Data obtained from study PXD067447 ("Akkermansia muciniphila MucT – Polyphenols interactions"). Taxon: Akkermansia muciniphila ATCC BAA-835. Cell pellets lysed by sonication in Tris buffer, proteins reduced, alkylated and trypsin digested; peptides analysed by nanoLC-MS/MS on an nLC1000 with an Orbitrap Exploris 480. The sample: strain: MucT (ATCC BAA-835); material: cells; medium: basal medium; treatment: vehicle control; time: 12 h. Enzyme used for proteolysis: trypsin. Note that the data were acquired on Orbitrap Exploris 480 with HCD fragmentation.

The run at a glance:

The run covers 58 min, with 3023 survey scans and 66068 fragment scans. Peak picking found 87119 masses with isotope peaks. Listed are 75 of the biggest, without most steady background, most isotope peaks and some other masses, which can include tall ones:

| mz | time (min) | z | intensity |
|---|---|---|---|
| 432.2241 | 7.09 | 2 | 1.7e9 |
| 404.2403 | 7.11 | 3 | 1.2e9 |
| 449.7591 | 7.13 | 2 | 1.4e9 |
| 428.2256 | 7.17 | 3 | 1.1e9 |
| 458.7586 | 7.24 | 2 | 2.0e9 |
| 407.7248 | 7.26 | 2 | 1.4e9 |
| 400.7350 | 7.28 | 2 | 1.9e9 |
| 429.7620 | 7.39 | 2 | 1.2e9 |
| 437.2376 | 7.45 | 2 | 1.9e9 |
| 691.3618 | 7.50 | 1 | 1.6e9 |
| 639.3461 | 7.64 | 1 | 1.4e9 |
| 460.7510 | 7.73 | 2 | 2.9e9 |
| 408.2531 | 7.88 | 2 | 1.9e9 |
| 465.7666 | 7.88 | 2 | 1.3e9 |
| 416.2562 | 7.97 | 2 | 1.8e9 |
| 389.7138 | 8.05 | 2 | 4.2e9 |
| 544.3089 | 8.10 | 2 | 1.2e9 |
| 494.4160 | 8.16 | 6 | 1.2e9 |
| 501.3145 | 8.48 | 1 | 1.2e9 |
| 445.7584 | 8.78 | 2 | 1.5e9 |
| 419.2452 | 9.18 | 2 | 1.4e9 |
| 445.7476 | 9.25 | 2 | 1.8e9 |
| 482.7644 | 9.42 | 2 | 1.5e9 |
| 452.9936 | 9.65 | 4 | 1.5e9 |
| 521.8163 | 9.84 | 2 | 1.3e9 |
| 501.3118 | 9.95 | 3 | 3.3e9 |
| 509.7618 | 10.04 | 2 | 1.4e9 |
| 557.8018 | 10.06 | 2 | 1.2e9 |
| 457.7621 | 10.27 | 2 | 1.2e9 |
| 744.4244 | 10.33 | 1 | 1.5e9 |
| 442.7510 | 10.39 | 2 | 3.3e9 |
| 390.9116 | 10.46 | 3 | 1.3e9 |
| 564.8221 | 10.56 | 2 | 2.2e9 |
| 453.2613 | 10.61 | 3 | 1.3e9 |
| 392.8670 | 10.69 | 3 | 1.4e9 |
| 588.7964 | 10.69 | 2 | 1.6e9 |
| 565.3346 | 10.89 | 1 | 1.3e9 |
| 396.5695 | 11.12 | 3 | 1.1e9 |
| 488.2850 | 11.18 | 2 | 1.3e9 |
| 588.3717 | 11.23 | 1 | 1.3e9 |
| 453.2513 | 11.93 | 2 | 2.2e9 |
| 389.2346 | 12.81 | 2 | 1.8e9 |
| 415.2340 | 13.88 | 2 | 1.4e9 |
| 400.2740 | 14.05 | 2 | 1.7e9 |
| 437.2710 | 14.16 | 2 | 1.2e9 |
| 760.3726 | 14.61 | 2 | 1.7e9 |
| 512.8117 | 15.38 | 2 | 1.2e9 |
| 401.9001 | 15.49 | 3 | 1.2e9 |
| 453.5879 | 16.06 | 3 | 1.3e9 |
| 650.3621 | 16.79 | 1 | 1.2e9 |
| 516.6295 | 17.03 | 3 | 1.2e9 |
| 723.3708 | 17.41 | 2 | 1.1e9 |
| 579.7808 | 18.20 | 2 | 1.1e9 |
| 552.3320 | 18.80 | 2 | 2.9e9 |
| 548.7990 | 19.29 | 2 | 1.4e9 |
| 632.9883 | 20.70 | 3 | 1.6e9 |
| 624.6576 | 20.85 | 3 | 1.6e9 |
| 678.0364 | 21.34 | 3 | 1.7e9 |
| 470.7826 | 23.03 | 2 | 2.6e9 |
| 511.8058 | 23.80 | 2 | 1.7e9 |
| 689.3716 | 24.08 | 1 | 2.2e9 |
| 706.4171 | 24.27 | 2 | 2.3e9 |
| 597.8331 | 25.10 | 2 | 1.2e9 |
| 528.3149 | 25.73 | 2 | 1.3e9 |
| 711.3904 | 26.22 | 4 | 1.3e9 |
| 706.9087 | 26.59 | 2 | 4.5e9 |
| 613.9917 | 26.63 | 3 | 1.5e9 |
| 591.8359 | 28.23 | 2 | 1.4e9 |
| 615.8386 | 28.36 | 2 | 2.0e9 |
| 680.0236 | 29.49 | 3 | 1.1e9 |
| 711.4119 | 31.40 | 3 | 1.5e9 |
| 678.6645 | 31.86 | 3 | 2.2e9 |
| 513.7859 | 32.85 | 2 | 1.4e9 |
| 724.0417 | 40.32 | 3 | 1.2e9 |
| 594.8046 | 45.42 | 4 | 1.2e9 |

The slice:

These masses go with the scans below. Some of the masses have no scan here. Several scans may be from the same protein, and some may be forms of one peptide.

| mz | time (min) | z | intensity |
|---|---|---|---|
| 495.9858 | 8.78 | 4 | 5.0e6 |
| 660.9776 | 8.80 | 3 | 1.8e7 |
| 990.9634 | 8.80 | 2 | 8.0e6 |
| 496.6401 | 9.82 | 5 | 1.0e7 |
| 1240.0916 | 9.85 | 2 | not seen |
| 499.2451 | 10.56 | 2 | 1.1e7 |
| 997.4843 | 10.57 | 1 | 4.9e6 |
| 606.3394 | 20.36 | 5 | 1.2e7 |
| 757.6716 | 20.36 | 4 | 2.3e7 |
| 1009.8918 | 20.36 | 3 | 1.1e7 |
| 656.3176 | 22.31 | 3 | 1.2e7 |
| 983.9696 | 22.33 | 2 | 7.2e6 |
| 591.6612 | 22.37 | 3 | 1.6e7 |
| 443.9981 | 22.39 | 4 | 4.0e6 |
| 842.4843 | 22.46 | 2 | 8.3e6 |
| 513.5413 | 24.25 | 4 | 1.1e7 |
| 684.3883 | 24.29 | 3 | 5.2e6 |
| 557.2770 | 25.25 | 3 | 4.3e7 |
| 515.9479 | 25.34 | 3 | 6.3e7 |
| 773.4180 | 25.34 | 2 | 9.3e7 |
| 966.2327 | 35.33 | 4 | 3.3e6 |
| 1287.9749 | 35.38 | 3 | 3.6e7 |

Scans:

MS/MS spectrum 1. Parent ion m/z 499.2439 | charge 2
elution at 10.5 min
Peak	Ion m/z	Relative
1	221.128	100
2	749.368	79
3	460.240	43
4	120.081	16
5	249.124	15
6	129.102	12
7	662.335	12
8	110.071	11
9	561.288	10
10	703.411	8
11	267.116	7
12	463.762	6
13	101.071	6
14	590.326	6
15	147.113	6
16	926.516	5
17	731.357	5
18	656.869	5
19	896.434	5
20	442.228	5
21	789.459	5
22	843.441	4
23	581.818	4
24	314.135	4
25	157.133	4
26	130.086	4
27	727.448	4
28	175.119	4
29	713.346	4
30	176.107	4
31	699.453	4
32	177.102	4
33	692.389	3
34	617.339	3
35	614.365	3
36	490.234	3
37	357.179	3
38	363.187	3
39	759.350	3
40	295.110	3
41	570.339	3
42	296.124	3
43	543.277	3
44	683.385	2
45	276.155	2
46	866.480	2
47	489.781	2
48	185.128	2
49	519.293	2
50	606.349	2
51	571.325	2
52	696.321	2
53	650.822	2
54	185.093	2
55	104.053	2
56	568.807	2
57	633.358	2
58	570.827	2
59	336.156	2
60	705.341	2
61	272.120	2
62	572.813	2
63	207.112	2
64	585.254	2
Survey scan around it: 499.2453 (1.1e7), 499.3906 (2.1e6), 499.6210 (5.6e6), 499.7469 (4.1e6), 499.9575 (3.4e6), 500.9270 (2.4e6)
Matches:
#1 TFSTTPSEK	very likely, 90%
From: Serine/threonine protein kinase (Amuc_0196, B2UM91)
Peaks accounted for:
120.081  immonium F
129.102  y1-H2O
130.086  y1-NH3
147.113  y1
185.093  int. PS
221.128  a2
249.124  b2
276.155  y2
296.124  int. PSE-H2O
314.135  int. PSE
336.156  b3
363.187  y3
442.228  y4-H2O
460.240  y4
543.277  y5-H2O
561.288  y5
662.335  y6
731.357  y7-H2O
749.368  y7
896.434  y8

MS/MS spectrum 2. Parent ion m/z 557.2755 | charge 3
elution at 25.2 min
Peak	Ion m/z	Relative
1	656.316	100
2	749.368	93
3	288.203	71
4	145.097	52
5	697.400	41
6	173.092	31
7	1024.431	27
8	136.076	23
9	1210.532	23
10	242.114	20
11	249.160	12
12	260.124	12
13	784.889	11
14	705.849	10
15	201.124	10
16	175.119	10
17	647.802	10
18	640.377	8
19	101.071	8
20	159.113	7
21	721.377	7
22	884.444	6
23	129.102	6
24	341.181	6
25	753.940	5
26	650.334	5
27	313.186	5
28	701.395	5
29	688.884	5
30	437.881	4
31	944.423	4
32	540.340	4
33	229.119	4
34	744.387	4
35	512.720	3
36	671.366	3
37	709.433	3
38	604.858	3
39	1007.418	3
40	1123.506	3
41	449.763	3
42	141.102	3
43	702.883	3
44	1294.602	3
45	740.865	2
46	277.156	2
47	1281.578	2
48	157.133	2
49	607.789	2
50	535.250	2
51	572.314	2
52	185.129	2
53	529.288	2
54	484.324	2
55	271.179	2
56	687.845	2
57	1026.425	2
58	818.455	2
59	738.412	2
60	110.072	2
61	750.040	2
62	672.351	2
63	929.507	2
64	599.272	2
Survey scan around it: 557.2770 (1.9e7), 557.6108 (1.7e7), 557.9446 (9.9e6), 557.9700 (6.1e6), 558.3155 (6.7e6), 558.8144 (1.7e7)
Matches:
#1 TAWFGIDFGRETNR	very likely, 90%
From: Serine/threonine protein kinase (Amuc_0196, B2UM91)
Peaks accounted for:
145.097  a2
173.092  b2
175.119  y1
201.124  int. ID-CO
229.119  int. ID
647.802  y11-NH3²⁺
656.316  y11²⁺
740.865  y12-NH3²⁺
749.368  y12²⁺
784.889  y13²⁺
1294.602  y11-NH3

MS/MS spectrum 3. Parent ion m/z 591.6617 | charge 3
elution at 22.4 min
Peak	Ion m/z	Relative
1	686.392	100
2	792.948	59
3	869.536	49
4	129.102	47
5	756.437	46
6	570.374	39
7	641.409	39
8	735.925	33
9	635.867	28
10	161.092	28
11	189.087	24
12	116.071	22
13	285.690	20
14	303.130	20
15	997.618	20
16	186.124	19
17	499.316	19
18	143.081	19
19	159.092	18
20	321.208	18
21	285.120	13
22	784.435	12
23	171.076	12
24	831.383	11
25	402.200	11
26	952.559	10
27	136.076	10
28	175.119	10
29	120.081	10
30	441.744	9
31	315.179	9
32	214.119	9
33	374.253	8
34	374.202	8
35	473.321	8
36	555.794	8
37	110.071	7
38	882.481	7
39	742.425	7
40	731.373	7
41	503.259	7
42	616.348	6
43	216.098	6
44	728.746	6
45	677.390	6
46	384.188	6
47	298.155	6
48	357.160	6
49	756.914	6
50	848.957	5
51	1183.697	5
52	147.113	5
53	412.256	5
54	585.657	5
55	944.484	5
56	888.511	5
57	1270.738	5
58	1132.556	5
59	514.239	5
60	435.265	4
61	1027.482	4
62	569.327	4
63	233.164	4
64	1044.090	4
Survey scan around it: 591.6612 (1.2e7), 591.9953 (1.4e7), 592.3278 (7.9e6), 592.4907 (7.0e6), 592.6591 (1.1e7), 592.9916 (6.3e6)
Matches:
#1 STNVTSWKLDAPVKAR	near certain, 99%
From: Serine/threonine protein kinase (Amuc_0196, B2UM91)
Peaks accounted for:
159.092  immonium W
161.092  a2
171.076  b2-H2O
175.119  y1
186.124  int. NV-CO
189.087  b2
214.119  int. NV
216.098  int. TN
285.120  b3-H2O
285.690  y5²⁺
303.130  b3
321.208  y6²⁺
374.202  a4
374.253  y3
384.188  b4-H2O
402.200  b4
435.265  y8²⁺
473.321  y4
499.316  y9²⁺
503.259  int. TSWK
570.374  y5
585.657  parent-H2O³⁺
635.867  y11²⁺
641.409  y6
677.390  y12-H2O²⁺
686.392  y12²⁺
735.925  y13²⁺
756.437  y7
784.435  y14-NH3²⁺
792.948  y14²⁺
997.618  y9
1132.556  b10
1183.697  y10
1270.738  y11

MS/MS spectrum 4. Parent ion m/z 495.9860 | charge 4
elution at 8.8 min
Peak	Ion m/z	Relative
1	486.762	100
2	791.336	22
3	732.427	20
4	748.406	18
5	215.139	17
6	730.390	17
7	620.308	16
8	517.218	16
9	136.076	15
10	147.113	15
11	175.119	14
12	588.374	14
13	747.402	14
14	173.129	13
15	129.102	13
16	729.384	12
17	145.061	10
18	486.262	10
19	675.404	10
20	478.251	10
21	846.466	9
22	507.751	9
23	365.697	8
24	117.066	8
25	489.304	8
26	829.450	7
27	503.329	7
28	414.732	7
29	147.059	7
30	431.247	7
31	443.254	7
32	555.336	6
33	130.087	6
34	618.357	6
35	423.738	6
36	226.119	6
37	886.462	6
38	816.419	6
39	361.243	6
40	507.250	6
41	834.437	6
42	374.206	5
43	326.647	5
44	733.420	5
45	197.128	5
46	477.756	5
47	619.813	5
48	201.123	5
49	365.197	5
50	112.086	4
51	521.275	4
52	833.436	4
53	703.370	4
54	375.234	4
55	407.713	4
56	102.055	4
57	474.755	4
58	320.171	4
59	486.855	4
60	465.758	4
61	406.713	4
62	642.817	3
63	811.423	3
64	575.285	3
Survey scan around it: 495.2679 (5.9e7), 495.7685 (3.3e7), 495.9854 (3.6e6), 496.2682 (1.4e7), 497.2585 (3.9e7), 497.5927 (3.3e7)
Matches:
#1 MRNDYNEQVQKENNAK	very likely, 90%
From: Serine/threonine protein kinase (Amuc_0196, B2UM91)
Peaks accounted for:
102.055  immonium E
112.086  immonium R-NH3
129.102  y1-H2O
130.087  y1-NH3
136.076  immonium Y
147.113  y1
201.123  y2-NH3
407.713  y7-NH3²⁺
465.758  y8²⁺
517.218  b4
521.275  y9-NH3²⁺
575.285  y5
642.817  y11-NH3²⁺
703.370  y6
Probable second peptide in the scan: EIEDKVTR (2+), giving y1 175.119, y3 375.234, y4 503.329, y5 618.357, y6 747.402

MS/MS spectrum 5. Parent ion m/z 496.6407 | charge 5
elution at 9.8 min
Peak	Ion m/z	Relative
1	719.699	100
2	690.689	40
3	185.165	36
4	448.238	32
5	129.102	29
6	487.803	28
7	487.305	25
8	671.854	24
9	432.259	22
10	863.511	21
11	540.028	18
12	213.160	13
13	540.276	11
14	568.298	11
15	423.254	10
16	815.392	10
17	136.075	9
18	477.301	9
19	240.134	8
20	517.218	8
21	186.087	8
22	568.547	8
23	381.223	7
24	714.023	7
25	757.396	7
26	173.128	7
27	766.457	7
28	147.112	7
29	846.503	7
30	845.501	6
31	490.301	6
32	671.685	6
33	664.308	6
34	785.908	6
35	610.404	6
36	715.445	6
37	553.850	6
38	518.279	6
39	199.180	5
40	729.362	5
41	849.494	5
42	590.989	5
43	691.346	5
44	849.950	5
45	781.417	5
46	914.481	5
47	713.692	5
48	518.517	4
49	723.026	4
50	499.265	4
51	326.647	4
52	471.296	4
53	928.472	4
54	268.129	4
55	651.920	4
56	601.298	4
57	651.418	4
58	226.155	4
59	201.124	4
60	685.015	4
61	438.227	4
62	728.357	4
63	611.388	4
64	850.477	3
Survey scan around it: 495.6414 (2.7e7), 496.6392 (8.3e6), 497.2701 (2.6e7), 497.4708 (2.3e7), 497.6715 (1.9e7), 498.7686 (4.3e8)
Matches:
#1 MRNDYNEQVQKENNAKAEAAR	toss-up, 60%
#2 something else	toss-up, 40%
From: Serine/threonine protein kinase (Amuc_0196, B2UM91), if the peptide is right
Peaks accounted for:
136.075  immonium Y
499.265  y5-H2O
517.218  b4

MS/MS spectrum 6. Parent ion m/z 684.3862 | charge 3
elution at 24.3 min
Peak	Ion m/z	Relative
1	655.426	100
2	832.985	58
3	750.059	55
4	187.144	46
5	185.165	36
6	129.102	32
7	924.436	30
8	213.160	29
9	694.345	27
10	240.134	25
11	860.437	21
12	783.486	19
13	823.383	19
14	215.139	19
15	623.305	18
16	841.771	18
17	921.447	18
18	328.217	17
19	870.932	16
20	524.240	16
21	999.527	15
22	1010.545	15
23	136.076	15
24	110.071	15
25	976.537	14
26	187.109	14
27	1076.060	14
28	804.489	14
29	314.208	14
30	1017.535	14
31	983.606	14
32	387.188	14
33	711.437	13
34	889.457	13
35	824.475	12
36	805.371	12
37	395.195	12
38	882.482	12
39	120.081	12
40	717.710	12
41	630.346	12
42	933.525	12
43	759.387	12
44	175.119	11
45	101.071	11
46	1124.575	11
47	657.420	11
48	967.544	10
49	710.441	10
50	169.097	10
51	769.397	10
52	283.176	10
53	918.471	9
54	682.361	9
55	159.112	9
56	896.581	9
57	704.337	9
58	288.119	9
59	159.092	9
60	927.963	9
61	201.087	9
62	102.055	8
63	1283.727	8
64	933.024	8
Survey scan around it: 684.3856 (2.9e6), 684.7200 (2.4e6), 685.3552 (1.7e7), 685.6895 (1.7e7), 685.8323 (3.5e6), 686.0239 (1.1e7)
Matches:
#1 VSAEPGKVNWSLQPGVKVR	near certain, 99%
From: Serine/threonine protein kinase (Amuc_0196, B2UM91)
Peaks accounted for:
101.071  immonium Q
102.055  immonium E
159.092  immonium W
159.112  a2
169.097  b2-H2O
175.119  y1
187.109  b2
240.134  b3-H2O
283.176  int. PGK
288.119  int. SAE
328.217  y6²⁺
387.188  b4
655.426  y6
783.486  y7
824.475  y15-NH3²⁺
832.985  y15²⁺
933.024  y17²⁺
933.525  y17²⁺ iso1
967.544  y18-H2O²⁺
976.537  y18²⁺
983.606  y9
1283.727  y11
Probable second peptide in the scan: LVTPNKNYSITEAVETM[+15.9949]K (3+), giving b2 213.160, b3 314.208, y3 395.195, y4 524.240, y5 623.305, y6 694.345, y7 823.383, y8 924.436, b9 1017.535

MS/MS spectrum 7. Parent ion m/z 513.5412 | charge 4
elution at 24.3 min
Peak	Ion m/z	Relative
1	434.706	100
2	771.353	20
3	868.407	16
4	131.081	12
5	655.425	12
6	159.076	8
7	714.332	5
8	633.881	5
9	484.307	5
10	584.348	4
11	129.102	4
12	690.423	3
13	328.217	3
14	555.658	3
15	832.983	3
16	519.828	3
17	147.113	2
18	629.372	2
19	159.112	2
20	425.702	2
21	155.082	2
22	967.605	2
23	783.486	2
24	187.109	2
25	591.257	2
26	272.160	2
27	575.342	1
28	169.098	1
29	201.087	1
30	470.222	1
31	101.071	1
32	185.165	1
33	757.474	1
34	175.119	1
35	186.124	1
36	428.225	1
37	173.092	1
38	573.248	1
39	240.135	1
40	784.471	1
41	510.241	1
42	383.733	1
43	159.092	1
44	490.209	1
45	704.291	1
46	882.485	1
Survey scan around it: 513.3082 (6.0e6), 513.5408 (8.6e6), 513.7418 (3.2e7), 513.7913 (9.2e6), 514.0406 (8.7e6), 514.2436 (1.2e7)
Same neutral mass as scan 6, at another charge and at about the same time. Recurring here: that scan's b2, y1, y6, y6²⁺, y7 and y15²⁺.
Matches:
#1 VSAEPGKVNWSLQPGVKVR	very likely, 90%
From: Serine/threonine protein kinase (Amuc_0196, B2UM91)
Peaks accounted for:
101.071  immonium Q
159.092  immonium W
159.112  a2
169.098  b2-H2O
175.119  y1
187.109  b2
240.135  b3-H2O
328.217  y6²⁺
383.733  y7-NH3²⁺
555.658  y15³⁺
655.425  y6
783.486  y7
784.471  y14²⁺
832.983  y15²⁺
882.485  b9
Probable second peptide in the scan: SAPGGFMTMK (2+), giving y1 147.113, b2 159.076, y4 510.241, y6 714.332, y7 771.353, y8 868.407

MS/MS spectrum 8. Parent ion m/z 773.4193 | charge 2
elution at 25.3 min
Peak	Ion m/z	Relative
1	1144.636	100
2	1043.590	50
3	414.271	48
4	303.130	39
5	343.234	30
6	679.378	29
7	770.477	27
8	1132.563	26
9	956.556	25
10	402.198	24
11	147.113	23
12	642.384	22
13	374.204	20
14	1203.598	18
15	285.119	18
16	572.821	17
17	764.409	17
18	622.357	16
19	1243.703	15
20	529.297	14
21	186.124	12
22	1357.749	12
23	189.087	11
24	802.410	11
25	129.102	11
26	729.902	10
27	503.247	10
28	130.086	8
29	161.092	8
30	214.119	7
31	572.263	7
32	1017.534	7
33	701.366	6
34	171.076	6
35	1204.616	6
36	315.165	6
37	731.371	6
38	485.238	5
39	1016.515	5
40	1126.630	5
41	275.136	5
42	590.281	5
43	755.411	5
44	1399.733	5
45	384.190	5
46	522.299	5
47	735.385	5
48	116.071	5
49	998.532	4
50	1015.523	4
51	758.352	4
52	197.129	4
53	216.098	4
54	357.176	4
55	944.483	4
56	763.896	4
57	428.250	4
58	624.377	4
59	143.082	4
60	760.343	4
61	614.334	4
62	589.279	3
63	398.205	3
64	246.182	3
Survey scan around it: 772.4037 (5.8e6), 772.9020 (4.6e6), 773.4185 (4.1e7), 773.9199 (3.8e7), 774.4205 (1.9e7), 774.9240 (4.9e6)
Against scan 3, this peptide measures about 227.14 Da lighter. Shared peaks include that scan's b2, b3, b4 and b10. Shifted by that mass: scan 3's y3 to 147.113 (y1 here), y4 to 246.182 (y2 here), y5 to 343.234 (y3 here), y6 to 414.271 (y4 here), y7 to 529.297 (y5 here).
Matches:
#1 STNVTSWKLDAPVK	near certain, 99%
From: Serine/threonine protein kinase (Amuc_0196, B2UM91)
Peaks accounted for:
129.102  y1-H2O
130.086  y1-NH3
147.113  y1
161.092  a2
171.076  b2-H2O
186.124  int. NV-CO
189.087  b2
197.129  int. PV
214.119  int. NV
216.098  int. TN
246.182  y2
275.136  a3
285.119  b3-H2O
303.130  b3
315.165  int. TNV
343.234  y3
374.204  a4
384.190  b4-H2O
402.198  b4
414.271  y4
428.250  int. KLDA
485.238  b5-H2O
503.247  b5
522.299  y9²⁺
529.297  y5
572.263  b6-H2O
572.821  y10²⁺
590.281  b6
622.357  y11²⁺
624.377  y6-H2O
642.384  y6
679.378  y12²⁺
729.902  y13²⁺
758.352  b7-H2O
764.409  parent-H2O²⁺
770.477  y7
956.556  y8
1017.534  b9
1043.590  y9
1126.630  y10-H2O
1132.563  b10
1144.636  y10
1203.598  b11
1243.703  y11
1357.749  y12
1399.733  b13

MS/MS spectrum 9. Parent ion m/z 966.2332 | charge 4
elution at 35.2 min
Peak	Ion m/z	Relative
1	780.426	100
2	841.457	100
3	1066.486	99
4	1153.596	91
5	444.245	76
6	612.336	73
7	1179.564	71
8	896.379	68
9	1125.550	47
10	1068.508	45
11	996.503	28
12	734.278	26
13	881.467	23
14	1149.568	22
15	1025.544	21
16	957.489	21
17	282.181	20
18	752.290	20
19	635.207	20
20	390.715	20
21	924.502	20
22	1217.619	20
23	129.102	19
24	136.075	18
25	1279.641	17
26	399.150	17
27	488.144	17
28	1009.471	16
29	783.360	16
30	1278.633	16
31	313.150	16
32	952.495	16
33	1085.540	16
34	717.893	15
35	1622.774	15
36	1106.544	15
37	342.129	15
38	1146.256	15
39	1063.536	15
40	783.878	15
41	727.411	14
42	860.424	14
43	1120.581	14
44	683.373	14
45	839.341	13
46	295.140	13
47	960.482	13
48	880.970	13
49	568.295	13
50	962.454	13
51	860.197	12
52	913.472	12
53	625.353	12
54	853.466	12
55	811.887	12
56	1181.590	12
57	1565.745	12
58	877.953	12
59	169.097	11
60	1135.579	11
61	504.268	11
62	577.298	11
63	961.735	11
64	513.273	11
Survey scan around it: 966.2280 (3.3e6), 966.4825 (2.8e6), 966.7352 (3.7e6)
Matches:
#1 ALRVESANPSQPLALTEVEAYGPEDVEDTPAPAPAEK	very likely, 90%
From: Serine/threonine protein kinase (Amuc_0196, B2UM91)
Peaks accounted for:
129.102  y1-H2O
136.075  immonium Y
169.097  int. PA
282.181  int. PLA
295.140  int. PSQ-H2O
313.150  int. PSQ
342.129  int. PED
390.715  y8²⁺
399.150  int. GPED
444.245  y4
504.268  b10-H2O²⁺
513.273  b10²⁺
568.295  b11-H2O²⁺
577.298  b11²⁺
612.336  y6
625.353  int. PLALTE
683.373  y7
717.893  b14²⁺
727.411  b7
780.426  y8
783.360  y15²⁺
811.887  y16²⁺
841.457  b8
880.970  b17-NH3²⁺
881.467  y9
961.735  parent-H2O⁴⁺
996.503  y10
1025.544  b10
1120.581  b21²⁺
1125.550  y11
1135.579  b11-H2O
1153.596  b11
1565.745  y15
1622.774  y16

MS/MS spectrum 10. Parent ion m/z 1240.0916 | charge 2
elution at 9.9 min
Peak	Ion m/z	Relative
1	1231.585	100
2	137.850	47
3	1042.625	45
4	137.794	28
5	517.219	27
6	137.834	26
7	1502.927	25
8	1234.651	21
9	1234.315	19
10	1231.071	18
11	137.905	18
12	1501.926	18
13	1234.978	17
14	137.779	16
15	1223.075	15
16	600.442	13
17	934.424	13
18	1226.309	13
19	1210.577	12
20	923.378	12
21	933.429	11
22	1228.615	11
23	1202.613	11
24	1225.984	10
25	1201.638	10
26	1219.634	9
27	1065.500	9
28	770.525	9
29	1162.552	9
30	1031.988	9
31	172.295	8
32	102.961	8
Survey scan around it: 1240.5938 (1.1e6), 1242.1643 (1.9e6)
Matches:
#1 MRNDYNEQVQKENNAKAEAAR	toss-up, 60%
#2 something else	toss-up, 40%
From: Serine/threonine protein kinase (Amuc_0196, B2UM91), if the peptide is right
Peaks accounted for:
517.219  b4
923.378  b7
1201.638  y11
1231.071  parent-H2O²⁺
1231.585  parent-NH3²⁺

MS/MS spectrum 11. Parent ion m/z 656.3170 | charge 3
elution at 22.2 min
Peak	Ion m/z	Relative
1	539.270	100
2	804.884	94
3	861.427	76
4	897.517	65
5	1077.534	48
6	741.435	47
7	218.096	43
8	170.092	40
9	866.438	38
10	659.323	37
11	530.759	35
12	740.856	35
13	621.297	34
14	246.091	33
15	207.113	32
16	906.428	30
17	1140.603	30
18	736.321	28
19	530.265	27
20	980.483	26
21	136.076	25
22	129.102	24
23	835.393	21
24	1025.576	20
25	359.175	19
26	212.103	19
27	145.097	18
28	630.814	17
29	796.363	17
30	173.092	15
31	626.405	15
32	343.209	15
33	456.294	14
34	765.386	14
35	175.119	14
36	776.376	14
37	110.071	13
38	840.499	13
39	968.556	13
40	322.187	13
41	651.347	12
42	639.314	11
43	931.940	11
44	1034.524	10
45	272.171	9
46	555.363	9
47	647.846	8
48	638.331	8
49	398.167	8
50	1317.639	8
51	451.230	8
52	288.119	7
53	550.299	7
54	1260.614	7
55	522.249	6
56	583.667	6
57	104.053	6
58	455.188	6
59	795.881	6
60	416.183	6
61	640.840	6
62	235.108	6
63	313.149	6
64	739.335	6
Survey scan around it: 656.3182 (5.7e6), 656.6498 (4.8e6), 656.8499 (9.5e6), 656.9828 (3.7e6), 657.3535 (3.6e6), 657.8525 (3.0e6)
Matches:
#1 NMLGAYGPEKAVDGNTSSR	near certain, 99%
From: Serine/threonine protein kinase (Amuc_0196, B2UM91)
Peaks accounted for:
104.053  immonium M
136.076  immonium Y
175.119  y1
207.113  int. AY-CO
218.096  a2
235.108  int. AY
246.091  b2
359.175  b3
522.249  b10-H2O²⁺
621.297  y6
630.814  y12²⁺
659.323  y13²⁺
736.321  y7
740.856  y14²⁺
776.376  y15²⁺
795.881  y16-H2O²⁺
804.884  y16²⁺
835.393  y8
861.427  y17²⁺
906.428  y9
1034.524  y10
1260.614  y12
1317.639  y13
Probable second peptide in the scan: TADGAGVDAVIAPR (2+), giving b2 173.092, y2 272.171, b3 288.119, y3 343.209, y4 456.294, y5 555.363, y8 840.499, y9 897.517, y10 968.556, y11 1025.576, y12 1140.603

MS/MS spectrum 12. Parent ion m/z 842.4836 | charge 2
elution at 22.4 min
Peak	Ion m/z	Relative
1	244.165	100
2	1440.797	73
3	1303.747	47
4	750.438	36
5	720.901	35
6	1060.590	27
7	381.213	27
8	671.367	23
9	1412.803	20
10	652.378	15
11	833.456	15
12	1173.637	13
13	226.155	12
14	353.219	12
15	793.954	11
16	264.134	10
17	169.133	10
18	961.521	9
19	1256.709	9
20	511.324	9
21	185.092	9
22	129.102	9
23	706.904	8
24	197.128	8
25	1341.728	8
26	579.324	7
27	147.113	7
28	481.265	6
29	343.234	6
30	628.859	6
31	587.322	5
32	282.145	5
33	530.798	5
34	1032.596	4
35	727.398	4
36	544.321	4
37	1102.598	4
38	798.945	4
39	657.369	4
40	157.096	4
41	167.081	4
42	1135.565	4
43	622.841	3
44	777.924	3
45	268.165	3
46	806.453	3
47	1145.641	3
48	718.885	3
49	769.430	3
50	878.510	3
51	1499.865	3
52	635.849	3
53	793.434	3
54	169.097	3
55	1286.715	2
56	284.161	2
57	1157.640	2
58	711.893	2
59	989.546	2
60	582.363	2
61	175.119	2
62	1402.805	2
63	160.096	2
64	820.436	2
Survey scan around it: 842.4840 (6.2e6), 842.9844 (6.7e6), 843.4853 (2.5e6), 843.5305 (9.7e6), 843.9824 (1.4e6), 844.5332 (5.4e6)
Matches:
#1 PSPVPATRPAQAPAVPK	near certain, 99%
From: Serine/threonine protein kinase (Amuc_0196, B2UM91)
Peaks accounted for:
129.102  y1-H2O
147.113  y1
157.096  a2
167.081  b2-H2O
169.097  int. PA
169.133  int. PV-CO
185.092  b2
197.128  int. PV
226.155  y2-H2O
244.165  y2
264.134  b3-H2O
268.165  int. VPA
282.145  b3
284.161  int. SPV
343.234  y3
353.219  a4
381.213  b4
511.324  y5
582.363  y6
587.322  b12²⁺
635.849  b13²⁺
652.378  y13²⁺
671.367  b14²⁺
711.893  b15-H2O²⁺
720.901  b15²⁺
750.438  y15²⁺
769.430  b16²⁺
793.954  y16²⁺
806.453  b8
878.510  y9
1102.598  b11
1145.641  a12
1173.637  b12
1286.715  y13-NH3
1303.747  y13
1341.728  b14
1402.805  y14
1412.803  a15
1440.797  b15
1499.865  y15

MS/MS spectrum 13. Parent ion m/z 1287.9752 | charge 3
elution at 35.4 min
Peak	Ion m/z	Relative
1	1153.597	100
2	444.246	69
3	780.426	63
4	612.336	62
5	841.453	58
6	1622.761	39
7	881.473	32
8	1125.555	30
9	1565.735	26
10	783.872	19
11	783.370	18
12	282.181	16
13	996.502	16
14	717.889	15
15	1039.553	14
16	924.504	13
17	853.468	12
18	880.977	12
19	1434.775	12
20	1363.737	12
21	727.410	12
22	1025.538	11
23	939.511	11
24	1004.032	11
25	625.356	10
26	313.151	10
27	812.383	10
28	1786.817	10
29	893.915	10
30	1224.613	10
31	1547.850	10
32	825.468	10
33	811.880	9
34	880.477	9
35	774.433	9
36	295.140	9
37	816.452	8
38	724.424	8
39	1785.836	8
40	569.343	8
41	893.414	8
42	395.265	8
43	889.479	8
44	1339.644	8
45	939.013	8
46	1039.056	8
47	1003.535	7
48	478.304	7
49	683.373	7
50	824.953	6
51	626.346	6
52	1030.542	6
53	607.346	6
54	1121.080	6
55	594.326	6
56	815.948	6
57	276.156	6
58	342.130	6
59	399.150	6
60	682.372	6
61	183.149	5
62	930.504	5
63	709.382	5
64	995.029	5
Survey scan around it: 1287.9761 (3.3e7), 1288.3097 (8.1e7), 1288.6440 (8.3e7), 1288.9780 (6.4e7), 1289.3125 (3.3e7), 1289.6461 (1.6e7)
Same neutral mass as scan 9, at another charge and at about the same time. Shared peaks include scan 9's y8, y9, y10, y11, y15, y15²⁺, y16 and y16²⁺.
Matches:
#1 ALRVESANPSQPLALTEVEAYGPEDVEDTPAPAPAEK	near certain, 99%
From: Serine/threonine protein kinase (Amuc_0196, B2UM91)
Peaks accounted for:
276.156  y2
282.181  int. PLA
295.140  int. PSQ-H2O
313.151  int. PSQ
342.130  int. PED
395.265  int. PLAL
399.150  int. GPED
444.246  y4
569.343  b5
594.326  y6-H2O
612.336  y6
625.356  int. PLALTE
682.372  b13²⁺
683.373  y7
709.382  b14-NH3²⁺
717.889  b14²⁺
727.410  b7
774.433  b15²⁺
780.426  y8
783.370  y15²⁺
783.872  y15²⁺ iso1
811.880  y16²⁺
812.383  y16²⁺ iso1
815.948  b16-H2O²⁺
816.452  b16-H2O²⁺ iso1
824.953  b16²⁺
841.453  b8
880.477  b17-H2O²⁺
880.977  b17-H2O²⁺ iso1
881.473  y9
889.479  b17²⁺
893.414  y17²⁺
893.915  y17²⁺ iso1
930.504  b18-NH3²⁺
939.013  b18²⁺
939.511  b18²⁺ iso1
995.029  b19-NH3²⁺
996.502  y10
1003.535  b19²⁺
1004.032  b19²⁺ iso1
1025.538  b10
1030.542  b20-NH3²⁺
1039.056  b20²⁺
1039.553  b20²⁺ iso1
1125.555  y11
1153.597  b11
1224.613  y12
1339.644  y13
1363.737  b13
1434.775  b14
1547.850  b15
1565.735  y15
1622.761  y16
1785.836  y17

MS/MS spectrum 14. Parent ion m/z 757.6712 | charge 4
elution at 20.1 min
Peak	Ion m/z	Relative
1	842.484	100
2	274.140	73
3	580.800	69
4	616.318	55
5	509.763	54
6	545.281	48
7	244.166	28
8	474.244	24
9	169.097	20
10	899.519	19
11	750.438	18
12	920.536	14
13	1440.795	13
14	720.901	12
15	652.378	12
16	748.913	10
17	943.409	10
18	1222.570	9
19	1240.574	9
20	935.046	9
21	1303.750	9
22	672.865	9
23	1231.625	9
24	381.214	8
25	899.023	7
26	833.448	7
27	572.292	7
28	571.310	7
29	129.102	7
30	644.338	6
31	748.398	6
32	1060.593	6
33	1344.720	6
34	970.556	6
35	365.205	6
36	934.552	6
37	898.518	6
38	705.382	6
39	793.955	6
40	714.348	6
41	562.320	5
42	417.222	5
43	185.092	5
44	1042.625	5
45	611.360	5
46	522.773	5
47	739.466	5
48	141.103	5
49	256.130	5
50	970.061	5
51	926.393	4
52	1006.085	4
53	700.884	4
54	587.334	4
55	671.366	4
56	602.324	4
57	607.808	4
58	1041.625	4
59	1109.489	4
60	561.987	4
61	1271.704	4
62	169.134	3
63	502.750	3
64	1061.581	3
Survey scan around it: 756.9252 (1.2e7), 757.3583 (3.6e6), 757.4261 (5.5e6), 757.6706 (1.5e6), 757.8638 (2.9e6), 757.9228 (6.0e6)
Relative to scan 12, this peptide measures about 1343.70 Da heavier. Shared peaks include that scan's y2, y13, y13²⁺, y15²⁺ and y16²⁺.
Matches:
#1 RHAPATAQNAAAAIPSPVPATRPAQAPAVPK	very likely, 90%
From: Serine/threonine protein kinase (Amuc_0196, B2UM91)
Peaks accounted for:
129.102  y1-H2O
141.103  int. AP-CO
169.097  int. AP
185.092  int. PS
244.166  y2
365.205  b3
381.214  int. PSPV
417.222  b8²⁺
474.244  b9²⁺
509.763  b10²⁺
545.281  b11²⁺
561.987  y17³⁺
562.320  y17³⁺ iso1
572.292  b12-NH3²⁺
580.800  b12²⁺
607.808  b13-NH3²⁺
616.318  b13²⁺
652.378  y13²⁺
672.865  b14²⁺
705.382  b7
750.438  y15²⁺
793.955  y16²⁺
842.484  y17²⁺
899.023  y18²⁺
970.061  y20²⁺
970.556  y20²⁺ iso1
1231.625  b13
1303.750  y13
1344.720  b14
Probable second peptide in the scan: QNPASSQETPSIPAS (2+), giving y3 274.140, y6 571.310, b9 943.409, b12 1240.574

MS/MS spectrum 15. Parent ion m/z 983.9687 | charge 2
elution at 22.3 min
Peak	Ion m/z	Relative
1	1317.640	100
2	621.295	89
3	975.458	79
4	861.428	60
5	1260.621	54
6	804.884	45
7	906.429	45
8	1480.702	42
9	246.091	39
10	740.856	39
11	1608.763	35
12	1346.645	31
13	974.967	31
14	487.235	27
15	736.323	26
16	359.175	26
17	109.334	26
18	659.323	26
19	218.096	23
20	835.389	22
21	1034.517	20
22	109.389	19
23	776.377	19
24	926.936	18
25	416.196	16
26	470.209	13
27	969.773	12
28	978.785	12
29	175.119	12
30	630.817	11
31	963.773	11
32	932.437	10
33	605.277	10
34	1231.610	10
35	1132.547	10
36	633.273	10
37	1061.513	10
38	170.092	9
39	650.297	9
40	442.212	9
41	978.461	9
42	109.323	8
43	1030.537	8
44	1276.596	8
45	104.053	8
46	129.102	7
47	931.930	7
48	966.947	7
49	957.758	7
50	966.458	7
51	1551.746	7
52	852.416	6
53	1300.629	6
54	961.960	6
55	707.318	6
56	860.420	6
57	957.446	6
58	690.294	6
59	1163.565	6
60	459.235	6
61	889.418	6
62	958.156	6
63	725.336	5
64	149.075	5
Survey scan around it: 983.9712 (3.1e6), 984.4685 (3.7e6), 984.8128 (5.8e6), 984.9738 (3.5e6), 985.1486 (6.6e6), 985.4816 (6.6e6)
Same neutral mass as scan 11, at another charge and at about the same time. The peaks in common include scan 11's y12, y12²⁺, y13, y13²⁺, y14²⁺, y15²⁺, y16²⁺ and y17²⁺.
Matches:
#1 NMLGAYGPEKAVDGNTSSR	near certain, 99%
From: Serine/threonine protein kinase (Amuc_0196, B2UM91)
Peaks accounted for:
104.053  immonium M
175.119  y1
218.096  a2
246.091  b2
359.175  b3
416.196  b4
459.235  a5
470.209  b5-NH3
487.235  b5
621.295  y6
630.817  y12²⁺
633.273  b6-NH3
650.297  b6
659.323  y13²⁺
690.294  b7-NH3
707.318  b7
736.323  y7
740.856  y14²⁺
776.377  y15²⁺
804.884  y16²⁺
835.389  y8
852.416  y17-H2O²⁺
861.428  y17²⁺
906.429  y9
926.936  y18²⁺
974.967  parent-H2O²⁺
975.458  parent-NH3²⁺
1034.517  y10
1061.513  b10
1132.547  b11
1163.565  y11
1231.610  b12
1260.621  y12
1317.640  y13
1346.645  b13
1480.702  y14
1551.746  y15
1608.763  y16

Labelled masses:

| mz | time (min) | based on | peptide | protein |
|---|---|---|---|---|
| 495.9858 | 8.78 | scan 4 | MRNDYNEQVQKENNAK | Serine/threonine protein kinase (B2UM91) |
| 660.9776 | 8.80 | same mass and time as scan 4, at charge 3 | MRNDYNEQVQKENNAK | Serine/threonine protein kinase (B2UM91) |
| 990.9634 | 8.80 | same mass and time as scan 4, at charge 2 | MRNDYNEQVQKENNAK | Serine/threonine protein kinase (B2UM91) |
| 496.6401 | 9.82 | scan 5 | MRNDYNEQVQKENNAKAEAAR (uncertain) | Serine/threonine protein kinase (B2UM91), if the peptide is right |
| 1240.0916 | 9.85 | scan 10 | MRNDYNEQVQKENNAKAEAAR (uncertain) | Serine/threonine protein kinase (B2UM91), if the peptide is right |
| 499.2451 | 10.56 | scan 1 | TFSTTPSEK | Serine/threonine protein kinase (B2UM91) |
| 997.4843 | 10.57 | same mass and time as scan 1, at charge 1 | TFSTTPSEK | Serine/threonine protein kinase (B2UM91) |
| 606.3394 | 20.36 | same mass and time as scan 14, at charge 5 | RHAPATAQNAAAAIPSPVPATRPAQAPAVPK | Serine/threonine protein kinase (B2UM91) |
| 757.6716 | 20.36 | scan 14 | RHAPATAQNAAAAIPSPVPATRPAQAPAVPK | Serine/threonine protein kinase (B2UM91) |
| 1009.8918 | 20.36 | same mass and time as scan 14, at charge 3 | RHAPATAQNAAAAIPSPVPATRPAQAPAVPK | Serine/threonine protein kinase (B2UM91) |
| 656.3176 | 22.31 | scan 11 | NMLGAYGPEKAVDGNTSSR | Serine/threonine protein kinase (B2UM91) |
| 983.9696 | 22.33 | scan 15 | NMLGAYGPEKAVDGNTSSR | Serine/threonine protein kinase (B2UM91) |
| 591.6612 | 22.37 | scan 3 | STNVTSWKLDAPVKAR | Serine/threonine protein kinase (B2UM91) |
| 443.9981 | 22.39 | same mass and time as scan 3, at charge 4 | STNVTSWKLDAPVKAR | Serine/threonine protein kinase (B2UM91) |
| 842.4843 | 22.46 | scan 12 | PSPVPATRPAQAPAVPK | Serine/threonine protein kinase (B2UM91) |
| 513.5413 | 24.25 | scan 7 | VSAEPGKVNWSLQPGVKVR | Serine/threonine protein kinase (B2UM91) |
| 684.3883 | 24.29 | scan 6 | VSAEPGKVNWSLQPGVKVR | Serine/threonine protein kinase (B2UM91) |
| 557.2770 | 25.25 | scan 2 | TAWFGIDFGRETNR | Serine/threonine protein kinase (B2UM91) |
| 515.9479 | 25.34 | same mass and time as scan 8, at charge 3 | STNVTSWKLDAPVK | Serine/threonine protein kinase (B2UM91) |
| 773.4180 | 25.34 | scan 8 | STNVTSWKLDAPVK | Serine/threonine protein kinase (B2UM91) |
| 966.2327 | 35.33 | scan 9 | ALRVESANPSQPLALTEVEAYGPEDVEDTPAPAPAEK | Serine/threonine protein kinase (B2UM91) |
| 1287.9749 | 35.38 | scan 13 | ALRVESANPSQPLALTEVEAYGPEDVEDTPAPAPAEK | Serine/threonine protein kinase (B2UM91) |

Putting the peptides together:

- Scans 1, 2, 3, 4, 6, 7, 8, 9, 11, 12, 13, 14 and 15: 10 peptides of Serine/threonine protein kinase (Amuc_0196, B2UM91). These scans cover residues 318-333, 346-395, 401-419, 435-448 and 486-547 of its 547 residues. Scans 5 and 10 may belong here too.